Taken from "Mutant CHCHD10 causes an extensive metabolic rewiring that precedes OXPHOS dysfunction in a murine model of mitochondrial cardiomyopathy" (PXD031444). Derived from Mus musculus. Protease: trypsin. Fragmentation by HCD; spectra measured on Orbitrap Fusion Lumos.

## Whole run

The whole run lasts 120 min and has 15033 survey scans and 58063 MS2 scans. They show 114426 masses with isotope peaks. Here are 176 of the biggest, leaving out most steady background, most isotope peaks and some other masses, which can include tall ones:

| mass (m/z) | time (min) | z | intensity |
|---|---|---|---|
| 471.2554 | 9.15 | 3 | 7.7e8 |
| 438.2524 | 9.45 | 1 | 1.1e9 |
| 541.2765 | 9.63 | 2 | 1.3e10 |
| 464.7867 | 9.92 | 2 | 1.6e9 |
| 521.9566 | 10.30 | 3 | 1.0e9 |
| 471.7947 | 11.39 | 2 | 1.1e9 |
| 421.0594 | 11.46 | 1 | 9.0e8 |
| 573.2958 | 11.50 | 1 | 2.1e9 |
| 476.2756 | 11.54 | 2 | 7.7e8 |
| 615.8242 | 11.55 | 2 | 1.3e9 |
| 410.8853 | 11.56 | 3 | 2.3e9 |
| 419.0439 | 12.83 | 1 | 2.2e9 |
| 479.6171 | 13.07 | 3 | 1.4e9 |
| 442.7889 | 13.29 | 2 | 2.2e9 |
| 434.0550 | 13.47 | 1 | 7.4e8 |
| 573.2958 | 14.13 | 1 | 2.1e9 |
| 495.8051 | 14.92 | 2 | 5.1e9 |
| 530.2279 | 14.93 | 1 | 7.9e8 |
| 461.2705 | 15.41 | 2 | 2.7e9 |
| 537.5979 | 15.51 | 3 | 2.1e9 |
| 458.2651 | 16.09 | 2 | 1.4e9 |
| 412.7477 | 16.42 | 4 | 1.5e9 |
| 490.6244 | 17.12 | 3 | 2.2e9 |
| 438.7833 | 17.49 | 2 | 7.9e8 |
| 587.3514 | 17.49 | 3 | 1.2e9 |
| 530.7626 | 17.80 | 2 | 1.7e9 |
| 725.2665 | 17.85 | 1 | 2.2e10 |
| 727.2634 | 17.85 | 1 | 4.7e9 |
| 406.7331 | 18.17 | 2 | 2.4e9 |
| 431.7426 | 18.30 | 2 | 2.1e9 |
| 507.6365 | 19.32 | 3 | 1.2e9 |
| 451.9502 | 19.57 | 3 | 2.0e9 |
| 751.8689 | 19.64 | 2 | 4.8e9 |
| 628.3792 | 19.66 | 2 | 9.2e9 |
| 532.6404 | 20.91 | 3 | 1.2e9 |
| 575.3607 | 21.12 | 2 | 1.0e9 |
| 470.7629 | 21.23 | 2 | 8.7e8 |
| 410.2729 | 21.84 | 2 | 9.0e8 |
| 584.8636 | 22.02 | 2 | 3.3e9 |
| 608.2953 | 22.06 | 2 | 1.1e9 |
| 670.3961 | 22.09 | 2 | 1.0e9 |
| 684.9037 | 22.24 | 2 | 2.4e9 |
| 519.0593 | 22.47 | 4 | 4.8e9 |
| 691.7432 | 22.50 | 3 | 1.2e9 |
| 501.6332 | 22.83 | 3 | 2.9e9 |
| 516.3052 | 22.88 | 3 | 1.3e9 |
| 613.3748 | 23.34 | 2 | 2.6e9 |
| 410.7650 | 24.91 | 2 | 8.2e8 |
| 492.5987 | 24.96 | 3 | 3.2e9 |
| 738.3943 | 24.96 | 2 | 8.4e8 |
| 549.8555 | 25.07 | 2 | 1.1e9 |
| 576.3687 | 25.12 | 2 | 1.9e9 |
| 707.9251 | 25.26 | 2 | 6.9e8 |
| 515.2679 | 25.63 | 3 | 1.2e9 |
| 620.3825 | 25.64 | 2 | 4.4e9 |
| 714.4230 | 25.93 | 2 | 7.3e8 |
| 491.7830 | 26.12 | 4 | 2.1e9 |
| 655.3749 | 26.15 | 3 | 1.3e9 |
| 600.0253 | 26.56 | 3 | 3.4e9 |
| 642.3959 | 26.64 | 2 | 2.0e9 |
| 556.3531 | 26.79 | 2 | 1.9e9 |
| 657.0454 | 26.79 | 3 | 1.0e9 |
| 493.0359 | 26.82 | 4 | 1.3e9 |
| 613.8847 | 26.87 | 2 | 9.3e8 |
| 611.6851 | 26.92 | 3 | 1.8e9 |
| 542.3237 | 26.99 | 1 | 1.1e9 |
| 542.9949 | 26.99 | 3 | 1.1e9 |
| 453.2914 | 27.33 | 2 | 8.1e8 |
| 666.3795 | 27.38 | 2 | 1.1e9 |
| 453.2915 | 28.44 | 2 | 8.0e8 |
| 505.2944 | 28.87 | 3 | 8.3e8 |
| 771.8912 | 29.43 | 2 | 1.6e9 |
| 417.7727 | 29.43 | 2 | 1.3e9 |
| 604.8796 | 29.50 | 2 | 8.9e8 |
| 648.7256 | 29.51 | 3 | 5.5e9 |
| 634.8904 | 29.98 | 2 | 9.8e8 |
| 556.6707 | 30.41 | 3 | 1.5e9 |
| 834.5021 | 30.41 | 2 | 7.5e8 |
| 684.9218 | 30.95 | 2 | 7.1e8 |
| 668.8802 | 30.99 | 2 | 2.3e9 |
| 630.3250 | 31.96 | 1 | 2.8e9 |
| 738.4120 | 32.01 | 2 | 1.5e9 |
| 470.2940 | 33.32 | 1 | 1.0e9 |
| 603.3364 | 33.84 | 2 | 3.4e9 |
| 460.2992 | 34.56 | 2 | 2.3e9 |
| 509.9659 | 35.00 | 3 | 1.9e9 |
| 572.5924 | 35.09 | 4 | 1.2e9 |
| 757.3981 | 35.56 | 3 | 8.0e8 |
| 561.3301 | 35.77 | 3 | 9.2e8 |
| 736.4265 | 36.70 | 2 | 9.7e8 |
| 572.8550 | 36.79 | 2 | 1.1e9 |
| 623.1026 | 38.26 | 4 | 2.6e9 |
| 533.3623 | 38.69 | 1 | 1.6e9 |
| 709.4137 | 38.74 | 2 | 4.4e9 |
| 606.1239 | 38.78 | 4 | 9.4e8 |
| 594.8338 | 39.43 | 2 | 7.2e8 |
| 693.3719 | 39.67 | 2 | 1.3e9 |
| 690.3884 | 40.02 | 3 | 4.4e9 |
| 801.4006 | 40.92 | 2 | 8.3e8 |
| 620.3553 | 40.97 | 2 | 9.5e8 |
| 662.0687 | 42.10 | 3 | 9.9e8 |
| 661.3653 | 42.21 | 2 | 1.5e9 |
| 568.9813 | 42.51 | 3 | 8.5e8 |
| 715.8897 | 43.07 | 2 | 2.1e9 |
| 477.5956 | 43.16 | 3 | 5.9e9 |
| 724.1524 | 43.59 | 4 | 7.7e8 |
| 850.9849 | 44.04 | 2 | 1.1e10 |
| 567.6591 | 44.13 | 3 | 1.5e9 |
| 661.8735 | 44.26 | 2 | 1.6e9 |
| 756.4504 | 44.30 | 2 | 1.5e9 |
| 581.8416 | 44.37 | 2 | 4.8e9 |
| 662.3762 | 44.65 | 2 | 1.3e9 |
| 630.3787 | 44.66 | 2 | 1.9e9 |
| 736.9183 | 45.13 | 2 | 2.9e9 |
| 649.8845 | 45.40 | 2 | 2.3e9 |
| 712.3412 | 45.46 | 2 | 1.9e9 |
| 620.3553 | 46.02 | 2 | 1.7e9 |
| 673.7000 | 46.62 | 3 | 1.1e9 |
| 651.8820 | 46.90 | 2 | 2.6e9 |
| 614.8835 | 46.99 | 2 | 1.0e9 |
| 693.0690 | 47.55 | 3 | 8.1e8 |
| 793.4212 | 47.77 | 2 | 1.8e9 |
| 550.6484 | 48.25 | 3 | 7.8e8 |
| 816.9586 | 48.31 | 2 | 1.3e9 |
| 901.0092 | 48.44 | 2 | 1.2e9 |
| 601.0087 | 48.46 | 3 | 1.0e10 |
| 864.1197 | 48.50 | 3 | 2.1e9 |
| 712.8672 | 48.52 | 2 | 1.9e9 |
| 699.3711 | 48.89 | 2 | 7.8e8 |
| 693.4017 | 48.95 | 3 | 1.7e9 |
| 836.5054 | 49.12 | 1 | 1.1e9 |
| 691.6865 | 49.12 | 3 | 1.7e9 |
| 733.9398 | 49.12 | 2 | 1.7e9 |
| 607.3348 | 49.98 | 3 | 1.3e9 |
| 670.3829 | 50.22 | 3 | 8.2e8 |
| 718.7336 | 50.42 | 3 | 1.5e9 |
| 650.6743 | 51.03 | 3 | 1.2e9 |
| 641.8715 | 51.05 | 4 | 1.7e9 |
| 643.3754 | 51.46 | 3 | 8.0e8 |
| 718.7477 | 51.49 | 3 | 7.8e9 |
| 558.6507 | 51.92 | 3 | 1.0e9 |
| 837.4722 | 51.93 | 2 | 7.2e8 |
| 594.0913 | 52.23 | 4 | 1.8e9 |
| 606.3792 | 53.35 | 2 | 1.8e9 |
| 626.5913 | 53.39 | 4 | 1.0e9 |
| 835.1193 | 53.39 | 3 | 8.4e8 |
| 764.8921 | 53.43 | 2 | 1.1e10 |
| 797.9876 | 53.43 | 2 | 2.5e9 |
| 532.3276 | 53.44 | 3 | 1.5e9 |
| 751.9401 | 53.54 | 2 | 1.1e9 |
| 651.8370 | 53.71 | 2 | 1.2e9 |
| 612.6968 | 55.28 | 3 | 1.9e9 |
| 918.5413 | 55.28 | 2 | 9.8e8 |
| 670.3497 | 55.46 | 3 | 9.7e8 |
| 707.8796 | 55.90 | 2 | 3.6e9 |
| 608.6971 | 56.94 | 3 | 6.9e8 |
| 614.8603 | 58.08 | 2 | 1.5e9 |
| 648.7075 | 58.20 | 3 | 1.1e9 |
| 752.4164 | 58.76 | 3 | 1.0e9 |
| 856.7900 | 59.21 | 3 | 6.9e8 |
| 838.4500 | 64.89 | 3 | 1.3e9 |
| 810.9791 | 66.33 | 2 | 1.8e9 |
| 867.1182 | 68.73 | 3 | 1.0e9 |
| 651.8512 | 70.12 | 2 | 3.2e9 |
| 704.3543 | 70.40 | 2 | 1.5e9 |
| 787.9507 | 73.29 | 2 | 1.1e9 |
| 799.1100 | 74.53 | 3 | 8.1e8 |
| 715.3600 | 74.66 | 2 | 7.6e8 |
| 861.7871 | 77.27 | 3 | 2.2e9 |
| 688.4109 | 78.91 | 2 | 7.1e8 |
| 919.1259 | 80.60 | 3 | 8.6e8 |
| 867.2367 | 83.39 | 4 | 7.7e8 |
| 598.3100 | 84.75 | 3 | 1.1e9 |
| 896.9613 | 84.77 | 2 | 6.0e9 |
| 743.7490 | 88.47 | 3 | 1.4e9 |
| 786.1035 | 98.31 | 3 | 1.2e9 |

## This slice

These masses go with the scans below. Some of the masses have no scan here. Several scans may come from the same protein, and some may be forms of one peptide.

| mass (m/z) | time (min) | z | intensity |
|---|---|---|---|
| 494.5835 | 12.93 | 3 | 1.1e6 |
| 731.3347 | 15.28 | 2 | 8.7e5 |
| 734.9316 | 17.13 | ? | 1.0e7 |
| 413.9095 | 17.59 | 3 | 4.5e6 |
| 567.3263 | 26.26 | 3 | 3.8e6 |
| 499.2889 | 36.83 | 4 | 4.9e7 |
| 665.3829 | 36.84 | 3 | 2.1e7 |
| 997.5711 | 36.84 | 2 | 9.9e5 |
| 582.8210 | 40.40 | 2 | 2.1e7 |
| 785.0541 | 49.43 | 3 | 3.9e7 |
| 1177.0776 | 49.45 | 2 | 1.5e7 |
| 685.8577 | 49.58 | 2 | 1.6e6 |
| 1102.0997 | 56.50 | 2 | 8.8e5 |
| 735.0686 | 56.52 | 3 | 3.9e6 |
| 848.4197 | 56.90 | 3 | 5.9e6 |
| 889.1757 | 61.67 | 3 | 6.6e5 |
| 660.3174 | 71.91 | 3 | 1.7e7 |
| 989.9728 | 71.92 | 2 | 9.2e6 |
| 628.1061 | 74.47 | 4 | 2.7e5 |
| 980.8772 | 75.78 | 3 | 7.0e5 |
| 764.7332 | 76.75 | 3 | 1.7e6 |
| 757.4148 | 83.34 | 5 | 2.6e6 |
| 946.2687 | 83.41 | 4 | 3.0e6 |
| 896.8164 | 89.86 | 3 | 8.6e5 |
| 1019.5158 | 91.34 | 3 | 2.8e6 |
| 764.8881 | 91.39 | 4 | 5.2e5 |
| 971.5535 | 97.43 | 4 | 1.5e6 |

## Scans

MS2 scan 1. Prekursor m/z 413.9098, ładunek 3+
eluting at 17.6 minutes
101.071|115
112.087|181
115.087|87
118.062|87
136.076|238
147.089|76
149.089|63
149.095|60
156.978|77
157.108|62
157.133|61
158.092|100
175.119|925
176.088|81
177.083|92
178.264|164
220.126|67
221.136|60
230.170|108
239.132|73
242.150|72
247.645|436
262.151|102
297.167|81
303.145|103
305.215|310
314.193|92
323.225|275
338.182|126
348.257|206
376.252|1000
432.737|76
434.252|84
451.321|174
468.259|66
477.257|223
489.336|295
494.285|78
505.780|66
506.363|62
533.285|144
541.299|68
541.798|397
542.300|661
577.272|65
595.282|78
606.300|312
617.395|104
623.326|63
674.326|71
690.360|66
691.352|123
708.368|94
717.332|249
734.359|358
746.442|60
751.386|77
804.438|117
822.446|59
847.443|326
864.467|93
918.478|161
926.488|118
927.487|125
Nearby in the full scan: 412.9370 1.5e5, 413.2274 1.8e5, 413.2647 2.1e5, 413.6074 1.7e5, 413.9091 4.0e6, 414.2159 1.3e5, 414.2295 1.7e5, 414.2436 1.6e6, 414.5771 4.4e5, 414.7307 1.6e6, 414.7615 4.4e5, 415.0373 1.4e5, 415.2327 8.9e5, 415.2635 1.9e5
Suggested sequence: (tmtpro)-ALQEYRR
Conf.: 99%
Peak annotations: 175.119: y1, 494.285: y3, 247.645: y3²⁺, 623.326: y4, 751.386: y5, 864.467: y6, 432.737: y6²⁺, 376.252: b1, 489.336: b2, 617.395: b3, 746.442: b4, 157.108: y1-H2O, 158.092: y1-NH3, 314.193: y2-NH3, 477.257: y3-NH3, 239.132: y3-NH3²⁺, 606.300: y4-NH3, 734.359: y5-NH3, 847.443: y6-NH3, 348.257: a1, 242.150: internal-LQ, 577.272: internal-QEYR, 101.071: imm. Q, 112.087: imm. R-NH3, 136.076: imm. Y, 305.215: tag ion

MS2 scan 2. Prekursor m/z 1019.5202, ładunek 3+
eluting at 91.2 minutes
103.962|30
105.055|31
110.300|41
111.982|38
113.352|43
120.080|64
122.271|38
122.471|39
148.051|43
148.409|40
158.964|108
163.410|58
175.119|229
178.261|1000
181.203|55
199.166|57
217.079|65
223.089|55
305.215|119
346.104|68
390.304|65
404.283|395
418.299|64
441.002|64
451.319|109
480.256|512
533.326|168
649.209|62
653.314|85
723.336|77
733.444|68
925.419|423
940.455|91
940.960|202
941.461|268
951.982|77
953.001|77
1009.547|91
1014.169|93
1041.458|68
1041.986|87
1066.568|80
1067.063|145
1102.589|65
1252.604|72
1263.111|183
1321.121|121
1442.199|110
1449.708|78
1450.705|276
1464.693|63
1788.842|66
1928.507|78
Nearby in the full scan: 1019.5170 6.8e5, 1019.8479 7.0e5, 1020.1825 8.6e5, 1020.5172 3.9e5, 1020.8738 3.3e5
Suggested sequence: (tmtpro)-IDSLLESDRQQSQVLDAMQDSFAR
Conf.: 90%
Peak annotations: 175.119: y1, 480.256: y4, 723.336: y6, 925.419: y8, 1252.604: y11, 940.455: y16²⁺, 418.299: b1, 533.326: b2, 733.444: b4, 1066.568: b16²⁺, 390.304: a1, 120.080: imm. F, 305.215: tag ion, 940.960: y16²⁺ M+1, 941.461: y16²⁺ M+2, 1067.063: b16²⁺ M+1

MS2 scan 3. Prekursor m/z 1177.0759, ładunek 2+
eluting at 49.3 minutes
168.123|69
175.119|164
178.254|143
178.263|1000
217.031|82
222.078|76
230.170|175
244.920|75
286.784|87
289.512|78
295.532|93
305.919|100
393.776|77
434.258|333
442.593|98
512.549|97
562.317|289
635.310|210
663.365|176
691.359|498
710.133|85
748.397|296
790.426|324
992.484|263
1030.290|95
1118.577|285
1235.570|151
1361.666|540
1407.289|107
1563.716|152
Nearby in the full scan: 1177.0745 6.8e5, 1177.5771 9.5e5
Suggested sequence: (tmtpro)-EQEVSDNELQELSTQGSR
Conf.: 99%
Peak annotations: 175.119: y1, 635.310: y6, 748.397: y7, 1118.577: y10, 1361.666: y12, 1563.716: y14, 434.258: b1, 562.317: b2, 691.359: b3, 790.426: b4, 992.484: b6, 1235.570: b8, 663.365: a3

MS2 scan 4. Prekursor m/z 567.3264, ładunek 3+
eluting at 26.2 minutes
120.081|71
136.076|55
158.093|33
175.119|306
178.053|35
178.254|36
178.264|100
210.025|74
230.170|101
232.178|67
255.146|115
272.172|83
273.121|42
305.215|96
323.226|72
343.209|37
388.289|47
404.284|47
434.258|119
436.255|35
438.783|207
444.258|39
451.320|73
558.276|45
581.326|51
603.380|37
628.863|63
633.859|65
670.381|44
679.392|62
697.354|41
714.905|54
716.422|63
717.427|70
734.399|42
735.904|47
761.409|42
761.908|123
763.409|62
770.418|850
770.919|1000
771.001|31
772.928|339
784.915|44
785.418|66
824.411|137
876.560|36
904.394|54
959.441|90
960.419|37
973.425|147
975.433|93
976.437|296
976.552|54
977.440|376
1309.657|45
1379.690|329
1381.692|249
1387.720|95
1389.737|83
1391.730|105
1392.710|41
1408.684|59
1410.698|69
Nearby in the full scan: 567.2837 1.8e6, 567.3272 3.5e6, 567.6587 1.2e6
Suggested sequence: (tmtpro)-EFQDK(tmtpro)TAPR
Conf.: 99%
Peak annotations: 175.119: y1, 272.172: y2, 343.209: y3, 444.258: y4, 876.560: y5, 438.783: y5²⁺, 633.859: y8²⁺, 434.258: b1, 581.326: b2, 824.411: b4, 628.863: b5²⁺, 679.392: b6²⁺, 714.905: b7²⁺, 158.093: y1-NH3, 255.146: y2-NH3, 670.381: b6-H2O²⁺, 120.081: imm. F, 305.215: tag ion

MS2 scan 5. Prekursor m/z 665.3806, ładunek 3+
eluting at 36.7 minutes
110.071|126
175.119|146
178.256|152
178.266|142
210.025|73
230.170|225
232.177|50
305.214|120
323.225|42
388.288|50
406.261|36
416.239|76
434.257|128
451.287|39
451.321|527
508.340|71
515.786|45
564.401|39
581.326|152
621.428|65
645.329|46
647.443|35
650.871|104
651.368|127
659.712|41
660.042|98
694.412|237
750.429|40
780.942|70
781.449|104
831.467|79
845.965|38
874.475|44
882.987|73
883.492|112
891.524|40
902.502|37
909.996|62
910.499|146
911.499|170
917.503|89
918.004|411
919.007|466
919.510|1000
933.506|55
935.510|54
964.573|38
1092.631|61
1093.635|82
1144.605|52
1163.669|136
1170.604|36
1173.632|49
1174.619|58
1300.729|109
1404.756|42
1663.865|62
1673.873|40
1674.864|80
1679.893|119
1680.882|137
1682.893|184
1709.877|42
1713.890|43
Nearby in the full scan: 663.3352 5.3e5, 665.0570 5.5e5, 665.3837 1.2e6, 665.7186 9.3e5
Suggested sequence: (tmtpro)-EFLHAQEEVK(tmtpro)R
Conf.: 99%
Peak annotations: 175.119: y1, 964.573: y5, 1092.631: y6, 1163.669: y7, 1300.729: y8, 650.871: y8²⁺, 780.942: y10²⁺, 434.257: b1, 581.326: b2, 694.412: b3, 831.467: b4, 416.239: b4²⁺, 902.502: b5, 515.786: b6²⁺, 406.261: a1, 659.712: precursor-NH3³⁺, 110.071: imm. H, 305.214: tag ion, 651.368: y8²⁺ M+1, 781.449: y10²⁺ M+1, 1093.635: y6 M+1

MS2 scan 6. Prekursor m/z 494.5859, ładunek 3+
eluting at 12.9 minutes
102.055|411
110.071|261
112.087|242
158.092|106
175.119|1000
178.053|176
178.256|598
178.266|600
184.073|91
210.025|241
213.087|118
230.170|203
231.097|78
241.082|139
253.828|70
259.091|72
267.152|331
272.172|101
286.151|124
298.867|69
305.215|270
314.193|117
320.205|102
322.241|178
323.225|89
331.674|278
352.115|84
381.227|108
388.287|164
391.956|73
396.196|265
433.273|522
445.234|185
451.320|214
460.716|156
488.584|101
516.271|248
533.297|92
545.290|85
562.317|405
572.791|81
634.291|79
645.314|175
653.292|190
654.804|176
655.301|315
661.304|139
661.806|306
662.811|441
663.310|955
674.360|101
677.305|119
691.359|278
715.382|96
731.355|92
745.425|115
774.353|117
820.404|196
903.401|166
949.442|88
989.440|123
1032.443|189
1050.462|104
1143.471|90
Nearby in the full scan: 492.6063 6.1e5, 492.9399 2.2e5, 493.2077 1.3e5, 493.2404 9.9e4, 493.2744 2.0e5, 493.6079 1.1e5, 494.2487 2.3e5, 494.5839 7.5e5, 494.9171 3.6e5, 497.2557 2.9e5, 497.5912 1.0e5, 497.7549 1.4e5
Suggested sequence: (tmtpro)-QEEEEAMRR
Conf.: 99%
Peak annotations: 175.119: y1, 533.297: y4, 267.152: y4²⁺, 331.674: y5²⁺, 396.196: y6²⁺, 460.716: y7²⁺, 433.273: b1, 562.317: b2, 691.359: b3, 820.404: b4, 949.442: b5, 158.092: y1-NH3, 314.193: y2-NH3, 445.234: y3-NH3, 516.271: y4-NH3, 645.314: y5-NH3, 774.353: y6-NH3, 903.401: y7-NH3, 1032.443: y8-NH3, 545.290: b2-NH3, 488.584: precursor-H2O³⁺, 102.055: imm. E, 112.087: imm. R-NH3, 305.215: tag ion

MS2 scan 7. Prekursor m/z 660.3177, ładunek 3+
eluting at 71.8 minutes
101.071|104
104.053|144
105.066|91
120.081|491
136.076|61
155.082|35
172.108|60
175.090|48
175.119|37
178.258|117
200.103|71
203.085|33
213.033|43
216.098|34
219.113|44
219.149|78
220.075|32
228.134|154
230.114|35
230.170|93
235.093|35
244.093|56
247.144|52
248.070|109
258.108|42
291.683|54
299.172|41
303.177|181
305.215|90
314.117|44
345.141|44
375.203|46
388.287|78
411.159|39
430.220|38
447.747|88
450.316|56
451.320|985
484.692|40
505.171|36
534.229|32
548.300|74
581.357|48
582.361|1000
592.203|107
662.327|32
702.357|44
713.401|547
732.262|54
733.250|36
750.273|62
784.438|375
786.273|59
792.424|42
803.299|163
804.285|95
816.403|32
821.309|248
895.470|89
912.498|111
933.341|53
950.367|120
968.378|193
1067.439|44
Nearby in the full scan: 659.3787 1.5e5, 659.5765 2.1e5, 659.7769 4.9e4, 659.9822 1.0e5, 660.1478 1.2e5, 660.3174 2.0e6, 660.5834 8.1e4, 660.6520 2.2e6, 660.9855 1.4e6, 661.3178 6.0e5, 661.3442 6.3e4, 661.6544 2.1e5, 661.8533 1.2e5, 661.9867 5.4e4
Suggested sequence: SC(cam)TNESAAFVQAMMK(tmtpro)
Conf.: 99%
Peak annotations: 451.320: y1, 582.361: y2, 291.683: y2²⁺, 713.401: y3, 784.438: y4, 912.498: y5, 248.070: b2, 592.203: b5, 750.273: b7, 821.309: b8, 968.378: b9, 1067.439: b10, 895.470: y5-NH3, 732.262: b7-H2O, 733.250: b7-NH3, 803.299: b8-H2O, 804.285: b8-NH3, 950.367: b9-H2O, 220.075: a2, 172.108: internal-QA-CO, 175.090: internal-AM-CO, 200.103: internal-QA, 203.085: internal-AM, 216.098: internal-TN, 219.113: internal-AF, 219.149: internal-FV-CO, 228.134: internal-VQ, 230.114: internal-SAA, 244.093: internal-NE, 247.144: internal-FV, 299.172: internal-VQA, 345.141: internal-TNE, 375.203: internal-FVQ, 505.171: internal-C(cam)TNE, 101.071: imm. Q, 104.053: imm. M, 120.081: imm. F, 305.215: tag ion

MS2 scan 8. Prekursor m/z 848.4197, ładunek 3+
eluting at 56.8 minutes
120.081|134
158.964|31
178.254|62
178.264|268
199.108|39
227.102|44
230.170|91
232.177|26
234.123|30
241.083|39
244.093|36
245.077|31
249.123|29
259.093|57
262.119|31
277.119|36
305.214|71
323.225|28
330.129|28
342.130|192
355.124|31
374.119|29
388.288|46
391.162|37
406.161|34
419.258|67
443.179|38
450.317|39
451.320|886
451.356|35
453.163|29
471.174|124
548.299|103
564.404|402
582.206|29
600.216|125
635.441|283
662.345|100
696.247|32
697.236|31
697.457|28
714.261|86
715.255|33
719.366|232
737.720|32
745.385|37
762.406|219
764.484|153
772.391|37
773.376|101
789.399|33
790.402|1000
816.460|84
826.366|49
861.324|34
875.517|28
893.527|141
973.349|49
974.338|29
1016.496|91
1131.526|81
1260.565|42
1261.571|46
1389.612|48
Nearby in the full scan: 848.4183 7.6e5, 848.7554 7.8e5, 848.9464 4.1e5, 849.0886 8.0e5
Suggested sequence: (tmtpro)-NENGAPEDEENFEEAIK(tmtpro)
Conf.: 99%
Peak annotations: 451.320: y1, 564.404: y2, 635.441: y3, 764.484: y4, 893.527: y5, 419.258: b1, 548.299: b2, 662.345: b3, 719.366: b4, 790.402: b5, 1016.496: b7, 1131.526: b8, 1260.565: b9, 1389.612: b10, 875.517: y5-H2O, 772.391: b5-H2O, 773.376: b5-NH3, 762.406: a5, 199.108: internal-PE-CO, 227.102: internal-PE, 234.123: internal-NF-CO, 241.083: internal-EE-H2O, 244.093: internal-EN, 245.077: internal-ED, 249.123: internal-FE-CO, 259.093: internal-EE, 262.119: internal-NF, 277.119: internal-FE, 330.129: internal-EEA, 342.130: internal-PED, 374.119: internal-EDE, 391.162: internal-ENF, 406.161: internal-FEE, 471.174: internal-PEDE, 600.216: internal-PEDEE, 714.261: internal-PEDEEN, 120.081: imm. F, 305.214: tag ion, 1261.571: b9 M+1

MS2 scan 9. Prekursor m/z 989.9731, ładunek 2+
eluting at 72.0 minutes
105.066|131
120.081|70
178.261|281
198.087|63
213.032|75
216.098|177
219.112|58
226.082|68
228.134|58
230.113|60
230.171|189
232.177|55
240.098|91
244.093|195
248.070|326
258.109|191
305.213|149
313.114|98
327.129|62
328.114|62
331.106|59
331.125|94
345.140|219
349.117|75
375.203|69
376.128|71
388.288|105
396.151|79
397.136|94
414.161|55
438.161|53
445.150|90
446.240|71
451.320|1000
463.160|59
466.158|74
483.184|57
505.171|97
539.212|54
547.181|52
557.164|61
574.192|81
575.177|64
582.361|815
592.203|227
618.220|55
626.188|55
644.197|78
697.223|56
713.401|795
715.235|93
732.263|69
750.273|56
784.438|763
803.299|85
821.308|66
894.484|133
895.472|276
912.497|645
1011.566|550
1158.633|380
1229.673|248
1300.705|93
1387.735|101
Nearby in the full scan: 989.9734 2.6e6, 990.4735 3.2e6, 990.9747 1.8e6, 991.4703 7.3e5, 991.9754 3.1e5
The same neutral mass as scan 7, at another charge and at about the same time. Shared peaks include scan 7's b5, b7, b8, y1, y2, y3, y4 and y5.
Suggested sequence: SC(cam)TNESAAFVQAMMK(tmtpro)
Conf.: 99%
Peak annotations: 451.320: y1, 582.361: y2, 713.401: y3, 784.438: y4, 912.497: y5, 1011.566: y6, 1158.633: y7, 1229.673: y8, 1300.705: y9, 1387.735: y10, 248.070: b2, 349.117: b3, 463.160: b4, 592.203: b5, 750.273: b7, 821.308: b8, 895.472: y5-NH3, 331.106: b3-H2O, 445.150: b4-H2O, 574.192: b5-H2O, 575.177: b5-NH3, 732.263: b7-H2O, 803.299: b8-H2O, 198.087: internal-TN-H2O, 216.098: internal-TN, 219.112: internal-AF, 226.082: internal-NE-H2O, 228.134: internal-VQ, 230.113: internal-SAA, 244.093: internal-NE, 313.114: internal-NES-H2O, 327.129: internal-TNE-H2O, 331.125: internal-NES, 345.140: internal-TNE, 375.203: internal-FVQ, 376.128: internal-C(cam)TN, 446.240: internal-AFVQ, 505.171: internal-C(cam)TNE, 120.081: imm. F, 305.213: tag ion

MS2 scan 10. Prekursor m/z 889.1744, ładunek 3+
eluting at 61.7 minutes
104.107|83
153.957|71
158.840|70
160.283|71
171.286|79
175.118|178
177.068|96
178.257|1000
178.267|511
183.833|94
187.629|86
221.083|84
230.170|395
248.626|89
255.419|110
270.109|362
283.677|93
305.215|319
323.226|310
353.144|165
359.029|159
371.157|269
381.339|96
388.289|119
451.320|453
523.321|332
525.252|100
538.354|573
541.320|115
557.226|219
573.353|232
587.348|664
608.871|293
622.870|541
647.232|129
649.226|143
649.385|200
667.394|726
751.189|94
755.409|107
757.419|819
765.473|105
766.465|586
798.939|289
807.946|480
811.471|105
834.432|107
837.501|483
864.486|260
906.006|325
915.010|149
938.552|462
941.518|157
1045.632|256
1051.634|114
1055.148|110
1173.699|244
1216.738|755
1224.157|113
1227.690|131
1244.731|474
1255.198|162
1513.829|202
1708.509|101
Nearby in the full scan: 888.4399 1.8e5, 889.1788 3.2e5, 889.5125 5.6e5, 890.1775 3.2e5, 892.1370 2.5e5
Suggested sequence: (tmtpro)-RAGLLTEQAPGDTLTAVESK(tmtpro)
Conf.: 99%
Peak annotations: 451.320: y1, 538.354: y2, 667.394: y3, 766.465: y4, 837.501: y5, 938.552: y6, 1051.634: y7, 1045.632: b7, 523.321: b7²⁺, 1173.699: b8, 587.348: b8²⁺, 1244.731: b9, 622.870: b9²⁺, 1513.829: b12, 757.419: b12²⁺, 807.946: b13²⁺, 864.486: b14²⁺, 915.010: b15²⁺, 649.385: y3-H2O, 798.939: b13-H2O²⁺, 906.006: b15-H2O²⁺, 941.518: b16-H2O²⁺, 1216.738: a9, 270.109: internal-PGD, 371.157: internal-PGDT, 305.215: tag ion

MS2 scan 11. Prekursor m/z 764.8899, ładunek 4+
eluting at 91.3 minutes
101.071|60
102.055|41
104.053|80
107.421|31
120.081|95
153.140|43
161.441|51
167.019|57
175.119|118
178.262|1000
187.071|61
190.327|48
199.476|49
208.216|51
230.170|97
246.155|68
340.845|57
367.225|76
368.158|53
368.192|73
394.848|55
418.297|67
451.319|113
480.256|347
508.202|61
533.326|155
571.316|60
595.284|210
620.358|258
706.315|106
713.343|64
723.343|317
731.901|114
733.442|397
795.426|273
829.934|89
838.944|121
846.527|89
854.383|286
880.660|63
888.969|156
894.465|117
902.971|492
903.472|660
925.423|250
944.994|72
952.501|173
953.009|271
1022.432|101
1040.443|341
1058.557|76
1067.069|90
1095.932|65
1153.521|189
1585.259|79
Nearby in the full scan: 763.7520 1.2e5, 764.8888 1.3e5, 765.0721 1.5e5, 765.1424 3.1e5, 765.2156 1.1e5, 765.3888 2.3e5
Same neutral mass as scan 2, in a different charge state and at about the same time. Recurring here: scan 2's b1, b2, b4, y1, y4, y6 and y8.
Suggested sequence: (tmtpro)-IDSLLESDRQQSQVLDAMQDSFAR
Conf.: 99%
Peak annotations: 175.119: y1, 246.155: y2, 480.256: y4, 595.284: y5, 723.343: y6, 854.383: y7, 925.423: y8, 1040.443: y9, 1153.521: y10, 418.297: b1, 533.326: b2, 620.358: b3, 733.442: b4, 846.527: b5, 795.426: b11²⁺, 838.944: b12²⁺, 902.971: b13²⁺, 952.501: b14²⁺, 706.315: y6-NH3, 1022.432: y9-H2O, 829.934: b12-H2O²⁺, 894.465: b13-NH3²⁺, 187.071: internal-DA, 101.071: imm. Q, 102.055: imm. E, 104.053: imm. M, 120.081: imm. F, 903.472: b13²⁺ M+1, 953.009: b14²⁺ M+1

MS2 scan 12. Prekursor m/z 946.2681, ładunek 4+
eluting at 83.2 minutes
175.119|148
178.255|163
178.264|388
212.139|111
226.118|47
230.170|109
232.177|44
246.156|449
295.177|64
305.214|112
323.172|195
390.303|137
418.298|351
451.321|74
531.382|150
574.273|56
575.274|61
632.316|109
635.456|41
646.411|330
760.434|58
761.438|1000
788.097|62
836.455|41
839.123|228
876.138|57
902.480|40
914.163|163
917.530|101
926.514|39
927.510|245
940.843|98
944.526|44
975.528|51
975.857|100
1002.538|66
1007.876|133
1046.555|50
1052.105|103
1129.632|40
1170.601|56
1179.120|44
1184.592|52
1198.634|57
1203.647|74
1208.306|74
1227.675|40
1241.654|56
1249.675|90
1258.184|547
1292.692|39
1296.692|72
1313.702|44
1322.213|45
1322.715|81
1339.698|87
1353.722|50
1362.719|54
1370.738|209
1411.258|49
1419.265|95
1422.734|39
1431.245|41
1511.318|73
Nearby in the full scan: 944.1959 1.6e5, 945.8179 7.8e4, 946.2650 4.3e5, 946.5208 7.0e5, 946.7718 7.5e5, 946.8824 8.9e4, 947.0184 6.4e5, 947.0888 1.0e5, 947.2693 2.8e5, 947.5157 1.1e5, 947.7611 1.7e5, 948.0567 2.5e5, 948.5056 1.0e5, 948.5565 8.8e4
Suggested sequence: (tmtpro)-ILDDPSPPQPGEEK(tmtpro)LAALTAGGRVEWAEAR
Conf.: 90%
Peak annotations: 175.119: y1, 246.156: y2, 632.316: y5, 1052.105: y17²⁺, 1258.184: y21²⁺, 839.123: y21³⁺, 1322.213: y22²⁺, 1370.738: y23²⁺, 914.163: y23³⁺, 1419.265: y24²⁺, 975.528: y25³⁺, 1007.876: y26³⁺, 418.298: b1, 531.382: b2, 646.411: b3, 761.438: b4, 1184.592: y11-NH3, 1313.702: y22-NH3²⁺, 927.510: b6-H2O, 1249.675: b9-H2O, 390.303: a1, 226.118: internal-PQ, 323.172: internal-PPQ, 305.214: tag ion, 975.857: y25³⁺ M+1, 1322.715: y22²⁺ M+1

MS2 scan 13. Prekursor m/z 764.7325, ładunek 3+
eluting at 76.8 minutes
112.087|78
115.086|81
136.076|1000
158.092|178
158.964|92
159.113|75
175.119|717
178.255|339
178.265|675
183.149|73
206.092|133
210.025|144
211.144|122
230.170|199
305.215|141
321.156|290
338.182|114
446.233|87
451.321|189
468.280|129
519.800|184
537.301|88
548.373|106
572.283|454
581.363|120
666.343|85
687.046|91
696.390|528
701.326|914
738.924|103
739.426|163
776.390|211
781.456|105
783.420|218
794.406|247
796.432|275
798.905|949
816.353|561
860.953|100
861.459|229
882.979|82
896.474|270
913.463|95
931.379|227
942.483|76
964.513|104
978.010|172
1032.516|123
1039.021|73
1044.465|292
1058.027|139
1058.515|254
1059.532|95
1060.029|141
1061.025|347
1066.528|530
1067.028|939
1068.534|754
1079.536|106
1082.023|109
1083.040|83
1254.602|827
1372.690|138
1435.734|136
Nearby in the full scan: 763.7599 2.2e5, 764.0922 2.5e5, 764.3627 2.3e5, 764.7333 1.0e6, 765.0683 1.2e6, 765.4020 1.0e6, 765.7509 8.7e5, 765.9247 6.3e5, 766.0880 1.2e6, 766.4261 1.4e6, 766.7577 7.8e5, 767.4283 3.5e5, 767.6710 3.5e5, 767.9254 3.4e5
Suggested sequence: (tmtpro)-YLDSVRPLLDDEAYYR
Conf.: 99%
Peak annotations: 175.119: y1, 338.182: y2, 572.283: y4, 701.326: y5, 816.353: y6, 931.379: y7, 1044.465: y8, 1254.602: y10, 798.905: y13²⁺, 468.280: b1, 581.363: b2, 696.390: b3, 783.420: b4, 519.800: b6²⁺, 738.924: b10²⁺, 796.432: b11²⁺, 860.953: b12²⁺, 896.474: b13²⁺, 978.010: b14²⁺, 1059.532: b15²⁺, 158.092: y1-NH3, 321.156: y2-NH3, 183.149: internal-PL-CO, 211.144: internal-PL, 112.087: imm. R-NH3, 136.076: imm. Y, 305.215: tag ion, 739.426: b10²⁺ M+1, 1060.029: b15²⁺ M+1

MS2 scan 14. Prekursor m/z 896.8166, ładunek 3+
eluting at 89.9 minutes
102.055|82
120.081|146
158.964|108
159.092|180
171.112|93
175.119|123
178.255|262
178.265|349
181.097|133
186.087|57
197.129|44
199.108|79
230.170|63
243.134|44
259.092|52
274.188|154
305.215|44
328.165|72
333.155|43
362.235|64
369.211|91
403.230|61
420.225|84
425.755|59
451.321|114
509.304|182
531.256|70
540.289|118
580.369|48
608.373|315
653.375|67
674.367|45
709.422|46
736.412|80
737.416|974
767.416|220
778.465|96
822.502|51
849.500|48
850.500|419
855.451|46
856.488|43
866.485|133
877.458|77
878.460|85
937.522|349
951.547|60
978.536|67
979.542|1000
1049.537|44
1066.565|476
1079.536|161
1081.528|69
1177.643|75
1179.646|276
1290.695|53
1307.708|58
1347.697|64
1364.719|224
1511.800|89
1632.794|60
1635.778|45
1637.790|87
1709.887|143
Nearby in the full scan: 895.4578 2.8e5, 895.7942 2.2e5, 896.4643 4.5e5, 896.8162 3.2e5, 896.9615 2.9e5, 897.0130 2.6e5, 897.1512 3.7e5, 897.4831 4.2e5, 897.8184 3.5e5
Suggested sequence: (tmtpro)-GFVEIEPTFGQLEAVNLHEVR
Conf.: 99%
Peak annotations: 175.119: y1, 274.188: y2, 403.230: y3, 540.289: y4, 653.375: y5, 767.416: y6, 866.485: y7, 937.522: y8, 1066.565: y9, 1179.646: y10, 1307.708: y11, 1364.719: y12, 1511.800: y13, 1709.887: y15, 855.451: y15²⁺, 362.235: b1, 509.304: b2, 608.373: b3, 737.416: b4, 850.500: b5, 979.542: b6, 1177.643: b8, 1049.537: y9-NH3, 1347.697: y12-NH3, 709.422: a4, 822.502: a5, 951.547: a6, 171.112: internal-AV, 181.097: internal-PT-H2O, 186.087: internal-GQ, 199.108: internal-PT, 243.134: internal-EI, 333.155: internal-FGQ, 531.256: internal-PTFGQ, 102.055: imm. E, 120.081: imm. F, 305.215: tag ion

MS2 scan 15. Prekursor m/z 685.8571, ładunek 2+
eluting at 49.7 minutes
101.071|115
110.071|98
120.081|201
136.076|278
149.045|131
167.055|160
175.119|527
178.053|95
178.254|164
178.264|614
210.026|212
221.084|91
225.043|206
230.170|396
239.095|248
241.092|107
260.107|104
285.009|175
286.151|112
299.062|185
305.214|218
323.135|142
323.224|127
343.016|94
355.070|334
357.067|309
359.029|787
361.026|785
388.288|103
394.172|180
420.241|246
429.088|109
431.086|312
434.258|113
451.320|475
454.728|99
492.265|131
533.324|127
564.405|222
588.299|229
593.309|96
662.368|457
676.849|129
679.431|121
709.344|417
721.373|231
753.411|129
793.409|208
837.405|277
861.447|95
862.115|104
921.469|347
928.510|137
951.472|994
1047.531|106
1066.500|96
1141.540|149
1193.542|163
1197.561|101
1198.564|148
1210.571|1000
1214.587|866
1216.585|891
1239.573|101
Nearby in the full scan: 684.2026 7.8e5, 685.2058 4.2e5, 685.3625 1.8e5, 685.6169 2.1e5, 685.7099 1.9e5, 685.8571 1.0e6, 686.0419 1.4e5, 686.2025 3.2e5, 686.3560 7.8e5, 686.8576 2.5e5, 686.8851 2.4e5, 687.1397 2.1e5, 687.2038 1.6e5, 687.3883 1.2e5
Suggested sequence: (tmtpro)-DLEMQFQR
Conf.: 99%
Peak annotations: 175.119: y1, 709.344: y5, 951.472: y7, 420.241: b1, 533.324: b2, 662.368: b3, 793.409: b4, 921.469: b5, 286.151: y2-NH3, 676.849: precursor-H2O²⁺, 101.071: imm. Q, 120.081: imm. F, 305.214: tag ion

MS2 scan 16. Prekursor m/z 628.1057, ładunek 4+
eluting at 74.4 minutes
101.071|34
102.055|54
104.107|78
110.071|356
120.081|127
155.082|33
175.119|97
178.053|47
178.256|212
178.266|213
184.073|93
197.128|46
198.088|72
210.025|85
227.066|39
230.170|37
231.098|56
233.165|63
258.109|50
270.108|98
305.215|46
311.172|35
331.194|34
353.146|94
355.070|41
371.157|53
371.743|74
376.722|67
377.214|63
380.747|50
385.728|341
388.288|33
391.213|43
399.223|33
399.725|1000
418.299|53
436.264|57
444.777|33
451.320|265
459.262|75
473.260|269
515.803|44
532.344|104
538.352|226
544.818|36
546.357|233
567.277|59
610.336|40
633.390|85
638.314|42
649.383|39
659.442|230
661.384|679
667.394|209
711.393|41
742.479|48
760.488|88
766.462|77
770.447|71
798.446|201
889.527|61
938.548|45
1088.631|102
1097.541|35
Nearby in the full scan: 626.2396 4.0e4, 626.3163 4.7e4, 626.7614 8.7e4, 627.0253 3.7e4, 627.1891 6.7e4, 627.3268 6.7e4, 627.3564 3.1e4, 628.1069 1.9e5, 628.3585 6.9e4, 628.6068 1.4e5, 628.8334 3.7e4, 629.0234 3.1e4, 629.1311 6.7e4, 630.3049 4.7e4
Against scan 10, this peptide measures about 156.11 Da lighter. Recurring here: scan 10's y1, y2, y3, y4 and y6. Shifted by that mass: scan 10's b7 to 889.527 (b6 here), b9 to 1088.631 (b8 here).
Suggested sequence: (tmtpro)-AGLLTEQAPGDTLTAVESK(tmtpro)
Conf.: 99%
Peak annotations: 451.320: y1, 538.352: y2, 667.394: y3, 766.462: y4, 938.548: y6, 711.393: y11²⁺, 546.357: b3, 659.442: b4, 760.488: b5, 889.527: b6, 1088.631: b8, 649.383: y3-H2O, 742.479: b5-H2O, 270.108: internal-PGD, 371.157: internal-PGDT, 101.071: imm. Q, 102.055: imm. E, 305.215: tag ion

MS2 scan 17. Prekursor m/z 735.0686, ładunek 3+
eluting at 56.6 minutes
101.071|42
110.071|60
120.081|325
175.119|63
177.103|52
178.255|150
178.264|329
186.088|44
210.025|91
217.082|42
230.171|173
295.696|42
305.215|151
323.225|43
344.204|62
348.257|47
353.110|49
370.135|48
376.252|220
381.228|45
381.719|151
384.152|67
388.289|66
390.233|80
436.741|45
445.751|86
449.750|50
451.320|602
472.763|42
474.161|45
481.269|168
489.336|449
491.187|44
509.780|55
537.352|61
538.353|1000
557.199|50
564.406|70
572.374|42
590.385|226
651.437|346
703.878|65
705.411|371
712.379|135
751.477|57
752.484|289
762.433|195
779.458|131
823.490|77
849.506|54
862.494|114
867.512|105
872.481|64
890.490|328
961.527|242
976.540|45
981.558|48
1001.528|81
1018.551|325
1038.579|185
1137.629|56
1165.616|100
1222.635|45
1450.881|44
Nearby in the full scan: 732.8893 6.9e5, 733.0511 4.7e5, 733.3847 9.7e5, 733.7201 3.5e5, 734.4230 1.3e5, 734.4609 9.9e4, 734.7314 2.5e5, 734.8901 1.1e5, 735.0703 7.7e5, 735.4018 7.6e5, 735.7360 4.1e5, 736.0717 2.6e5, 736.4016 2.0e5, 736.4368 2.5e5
Suggested sequence: (tmtpro)-AITDGQAGFGNDTLSK(tmtpro)
Conf.: 99%
Peak annotations: 451.320: y1, 538.353: y2, 651.437: y3, 752.484: y4, 867.512: y5, 981.558: y6, 1038.579: y7, 376.252: b1, 489.336: b2, 590.385: b3, 705.411: b4, 762.433: b5, 890.490: b6, 961.527: b7, 1018.551: b8, 1165.616: b9, 1222.635: b10, 849.506: y5-H2O, 712.379: y11-H2O²⁺, 572.374: b3-H2O, 872.481: b6-H2O, 1001.528: b8-NH3, 348.257: a1, 862.494: a6, 1137.629: a9, 186.088: internal-GQ, 217.082: internal-TD, 101.071: imm. Q, 120.081: imm. F, 305.215: tag ion

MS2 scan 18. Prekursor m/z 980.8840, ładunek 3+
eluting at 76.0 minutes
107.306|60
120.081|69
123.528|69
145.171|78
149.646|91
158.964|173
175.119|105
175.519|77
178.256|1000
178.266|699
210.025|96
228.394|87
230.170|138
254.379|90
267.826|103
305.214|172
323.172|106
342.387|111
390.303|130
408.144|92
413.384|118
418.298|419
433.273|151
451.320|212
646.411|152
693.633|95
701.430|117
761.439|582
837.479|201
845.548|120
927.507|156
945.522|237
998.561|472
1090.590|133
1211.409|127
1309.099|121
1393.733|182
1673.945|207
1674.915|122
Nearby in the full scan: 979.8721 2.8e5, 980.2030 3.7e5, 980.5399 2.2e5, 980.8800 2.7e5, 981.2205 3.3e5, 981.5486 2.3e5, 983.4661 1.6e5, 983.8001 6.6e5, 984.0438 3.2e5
Against scan 12, the neutral mass is about 841.41 Da lighter. The peaks in common include that scan's b1, b3, b4 and y1. Shifted by that mass, divided by the ion's charge: that scan's y21²⁺ to 837.479 (y14²⁺ here), y24²⁺ to 998.561 (y17²⁺ here).
Suggested sequence: (tmtpro)-ILDDPSPPQPGEEK(tmtpro)LAALTAGGR
Conf.: 90%
Peak annotations: 175.119: y1, 1673.945: y14, 837.479: y14²⁺, 998.561: y17²⁺, 418.298: b1, 646.411: b3, 761.439: b4, 945.522: b6, 927.507: b6-H2O, 390.303: a1, 323.172: internal-PPQ, 305.214: tag ion

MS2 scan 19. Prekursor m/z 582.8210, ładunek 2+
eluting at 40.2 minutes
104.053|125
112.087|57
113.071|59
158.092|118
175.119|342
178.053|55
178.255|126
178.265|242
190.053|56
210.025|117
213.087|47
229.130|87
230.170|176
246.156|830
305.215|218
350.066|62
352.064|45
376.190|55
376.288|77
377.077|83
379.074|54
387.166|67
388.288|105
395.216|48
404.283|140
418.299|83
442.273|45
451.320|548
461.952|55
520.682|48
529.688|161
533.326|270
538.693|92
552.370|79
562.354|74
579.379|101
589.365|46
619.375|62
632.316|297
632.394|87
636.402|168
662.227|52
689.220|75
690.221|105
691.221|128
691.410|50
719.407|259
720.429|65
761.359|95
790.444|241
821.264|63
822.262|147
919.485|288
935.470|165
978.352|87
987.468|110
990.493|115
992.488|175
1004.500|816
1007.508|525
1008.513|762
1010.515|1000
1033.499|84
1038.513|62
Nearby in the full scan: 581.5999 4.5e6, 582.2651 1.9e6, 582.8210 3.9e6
Compared with scan 12, the neutral mass is about 2617.42 Da lighter. Recurring here: scan 12's y1, y2 and y5.
Suggested sequence: (tmtpro)-VEWAEAR
Conf.: 99%
Peak annotations: 175.119: y1, 246.156: y2, 632.316: y5, 761.359: y6, 404.283: b1, 533.326: b2, 719.407: b3, 790.444: b4, 919.485: b5, 158.092: y1-NH3, 229.130: y2-NH3, 376.288: a1, 691.410: a3, 387.166: internal-EWA, 112.087: imm. R-NH3, 305.215: tag ion

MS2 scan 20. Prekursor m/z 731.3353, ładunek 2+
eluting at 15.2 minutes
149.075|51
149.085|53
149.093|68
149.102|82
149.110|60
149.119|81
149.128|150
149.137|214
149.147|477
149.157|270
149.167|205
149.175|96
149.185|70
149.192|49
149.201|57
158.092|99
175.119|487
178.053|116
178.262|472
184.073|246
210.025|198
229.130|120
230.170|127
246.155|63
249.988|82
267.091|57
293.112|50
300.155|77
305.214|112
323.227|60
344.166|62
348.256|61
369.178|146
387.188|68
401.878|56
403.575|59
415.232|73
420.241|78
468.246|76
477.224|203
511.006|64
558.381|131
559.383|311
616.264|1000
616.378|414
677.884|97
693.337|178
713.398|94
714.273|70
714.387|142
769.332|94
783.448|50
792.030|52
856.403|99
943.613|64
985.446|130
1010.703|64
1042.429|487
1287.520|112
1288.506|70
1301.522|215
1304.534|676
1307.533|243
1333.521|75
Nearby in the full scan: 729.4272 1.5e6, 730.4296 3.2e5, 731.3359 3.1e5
Suggested sequence: (tmtpro)-DSGEYEC(cam)AAR
Conf.: 99%
Peak annotations: 175.119: y1, 246.155: y2, 477.224: y4, 769.332: y6, 1042.429: y9, 420.241: b1, 693.337: b4, 856.403: b5, 985.446: b6, 158.092: y1-NH3, 229.130: y2-NH3, 305.214: tag ion

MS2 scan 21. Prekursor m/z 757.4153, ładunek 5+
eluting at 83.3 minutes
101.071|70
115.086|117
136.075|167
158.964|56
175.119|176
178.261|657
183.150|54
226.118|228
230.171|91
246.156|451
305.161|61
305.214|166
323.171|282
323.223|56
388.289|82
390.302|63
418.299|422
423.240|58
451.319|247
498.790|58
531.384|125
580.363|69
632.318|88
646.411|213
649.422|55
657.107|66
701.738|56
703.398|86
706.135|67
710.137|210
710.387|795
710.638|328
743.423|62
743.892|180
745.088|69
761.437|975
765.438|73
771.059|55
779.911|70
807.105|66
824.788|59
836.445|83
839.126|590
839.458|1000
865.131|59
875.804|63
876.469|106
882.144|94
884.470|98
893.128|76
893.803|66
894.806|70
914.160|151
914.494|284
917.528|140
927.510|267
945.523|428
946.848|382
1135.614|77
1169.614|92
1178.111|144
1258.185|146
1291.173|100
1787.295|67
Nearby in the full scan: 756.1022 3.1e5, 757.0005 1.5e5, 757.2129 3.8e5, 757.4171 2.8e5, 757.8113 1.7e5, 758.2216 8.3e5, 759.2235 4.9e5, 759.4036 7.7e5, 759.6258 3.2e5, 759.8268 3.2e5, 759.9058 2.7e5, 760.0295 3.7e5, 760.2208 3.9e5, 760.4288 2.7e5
Suggested sequence: (tmtpro)-ILDDPSPPQPGEEK(tmtpro)LAALTAGGRVEWAEAR with an M+1 precursor
Conf.: 90%
Peak annotations: 175.119: y1, 246.156: y2, 632.318: y5, 743.892: y14²⁺, 701.738: y17³⁺, 1258.185: y21²⁺, 839.126: y21³⁺, 914.160: y23³⁺, 418.299: b1, 531.384: b2, 646.411: b3, 761.437: b4, 945.523: b6, 743.423: b4-H2O, 927.510: b6-H2O, 390.302: a1, 917.528: a6, 323.171: internal-PPQ, 101.071: imm. Q, 305.214: tag ion, 839.458: y21³⁺ M+1, 914.494: y23³⁺ M+1

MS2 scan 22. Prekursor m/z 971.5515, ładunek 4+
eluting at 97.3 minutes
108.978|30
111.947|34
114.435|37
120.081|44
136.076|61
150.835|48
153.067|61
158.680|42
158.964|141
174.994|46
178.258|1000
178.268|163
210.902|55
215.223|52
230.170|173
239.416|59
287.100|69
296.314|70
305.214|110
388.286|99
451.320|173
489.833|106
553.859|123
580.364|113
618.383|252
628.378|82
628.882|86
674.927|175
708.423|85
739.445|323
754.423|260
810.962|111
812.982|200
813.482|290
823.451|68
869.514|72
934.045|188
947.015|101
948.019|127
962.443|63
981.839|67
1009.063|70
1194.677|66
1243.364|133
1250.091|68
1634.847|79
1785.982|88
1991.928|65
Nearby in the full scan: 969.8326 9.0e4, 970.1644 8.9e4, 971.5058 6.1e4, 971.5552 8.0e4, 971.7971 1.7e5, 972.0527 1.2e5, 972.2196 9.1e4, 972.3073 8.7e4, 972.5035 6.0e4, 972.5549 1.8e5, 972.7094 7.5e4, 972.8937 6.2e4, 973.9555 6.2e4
Suggested sequence: (tmtpro)-K(tmtpro)LQQELEFLEVQEEYIK(tmtpro)DEQK(tmtpro)
Conf.: 98%
Peak annotations: 451.320: y1, 708.423: y3, 823.451: y4, 628.378: y5²⁺, 1009.063: y11²⁺, 489.833: b3²⁺, 553.859: b4²⁺, 618.383: b5²⁺, 674.927: b6²⁺, 739.445: b7²⁺, 812.982: b8²⁺, 869.514: b9²⁺, 934.045: b10²⁺, 120.081: imm. F, 136.076: imm. Y, 305.214: tag ion, 628.882: y5²⁺ M+1, 813.482: b8²⁺ M+1

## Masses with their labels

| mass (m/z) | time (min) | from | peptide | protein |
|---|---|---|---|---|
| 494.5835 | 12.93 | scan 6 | (tmtpro)-QEEEEAMRR | Ythdf3 |
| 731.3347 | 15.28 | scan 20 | (tmtpro)-DSGEYEC(cam)AAR | Pdgfra |
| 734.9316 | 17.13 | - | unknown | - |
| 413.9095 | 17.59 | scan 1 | (tmtpro)-ALQEYRR | Clu |
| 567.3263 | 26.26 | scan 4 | (tmtpro)-EFQDK(tmtpro)TAPR | Cpt1b |
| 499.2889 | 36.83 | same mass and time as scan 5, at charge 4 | (tmtpro)-EFLHAQEEVK(tmtpro)R | Psmc4 |
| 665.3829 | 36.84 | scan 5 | (tmtpro)-EFLHAQEEVK(tmtpro)R | Psmc4 |
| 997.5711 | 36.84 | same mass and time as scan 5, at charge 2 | (tmtpro)-EFLHAQEEVK(tmtpro)R | Psmc4 |
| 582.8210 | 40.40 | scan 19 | (tmtpro)-VEWAEAR | Cpt1b |
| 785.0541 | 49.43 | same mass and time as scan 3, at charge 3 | (tmtpro)-EQEVSDNELQELSTQGSR | Clu |
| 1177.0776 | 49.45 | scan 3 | (tmtpro)-EQEVSDNELQELSTQGSR | Clu |
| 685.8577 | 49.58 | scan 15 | (tmtpro)-DLEMQFQR | Cpt1b |
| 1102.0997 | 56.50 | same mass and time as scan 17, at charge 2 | (tmtpro)-AITDGQAGFGNDTLSK(tmtpro) | Ythdf3 |
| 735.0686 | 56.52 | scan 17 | (tmtpro)-AITDGQAGFGNDTLSK(tmtpro) | Ythdf3 |
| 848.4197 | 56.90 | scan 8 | (tmtpro)-NENGAPEDEENFEEAIK(tmtpro) | Nae1 |
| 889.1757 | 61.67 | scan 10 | (tmtpro)-RAGLLTEQAPGDTLTAVESK(tmtpro) | Vps33b |
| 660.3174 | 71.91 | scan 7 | SC(cam)TNESAAFVQAMMK(tmtpro) | Cpt1b |
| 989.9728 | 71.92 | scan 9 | SC(cam)TNESAAFVQAMMK(tmtpro) | Cpt1b |
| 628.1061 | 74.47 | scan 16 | (tmtpro)-AGLLTEQAPGDTLTAVESK(tmtpro) | Vps33b |
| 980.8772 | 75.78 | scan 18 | (tmtpro)-ILDDPSPPQPGEEK(tmtpro)LAALTAGGR | Cpt1b |
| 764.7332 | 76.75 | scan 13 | (tmtpro)-YLDSVRPLLDDEAYYR | Cpt1b |
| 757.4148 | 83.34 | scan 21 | (tmtpro)-ILDDPSPPQPGEEK(tmtpro)LAALTAGGRVEWAEAR with an M+1 precursor | Cpt1b |
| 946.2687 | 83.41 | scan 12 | (tmtpro)-ILDDPSPPQPGEEK(tmtpro)LAALTAGGRVEWAEAR | Cpt1b |
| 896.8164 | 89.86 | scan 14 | (tmtpro)-GFVEIEPTFGQLEAVNLHEVR | Pdgfra |
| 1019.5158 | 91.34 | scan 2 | (tmtpro)-IDSLLESDRQQSQVLDAMQDSFAR | Clu |
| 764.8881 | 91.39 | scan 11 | (tmtpro)-IDSLLESDRQQSQVLDAMQDSFAR | Clu |
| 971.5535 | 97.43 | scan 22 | (tmtpro)-K(tmtpro)LQQELEFLEVQEEYIK(tmtpro)DEQK(tmtpro) | Psmc4 |

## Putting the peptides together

- Scans 1, 2, 3 and 11: 3 peptides of Clusterin (Clu, Q06890). These scans cover residues 22-39, 158-181 and 437-443 of its 448 residues.
- Scans 4, 7, 9, 12, 13, 15, 18, 19 and 21: 7 peptides of Carnitine O-palmitoyltransferase 1, muscle isoform (Cpt1b, Q924X2). These scans cover residues 188-203, 210-218, 359-396 and 607-621 of its 772 residues.
- Scans 5 and 22: 2 peptides of 26S proteasome regulatory subunit 6B (Psmc4, P54775). These scans cover residues 46-66 and 71-81 of its 418 residues.
- Scans 6 and 17: 2 peptides of YTH domain-containing family protein 3 (Ythdf3, Q8BYK6). These scans cover residues 165-180 and 570-578 of its 585 residues.
- Scans 10 and 16: 2 peptides of Vacuolar protein sorting-associated protein 33B (Vps33b, P59016). These scans cover residues 439-458 of its 617 residues.
- Scans 14 and 20: 2 peptides of Platelet-derived growth factor receptor alpha (Pdgfra, P26618). These scans cover residues 284-293 and 313-333 of its 1089 residues.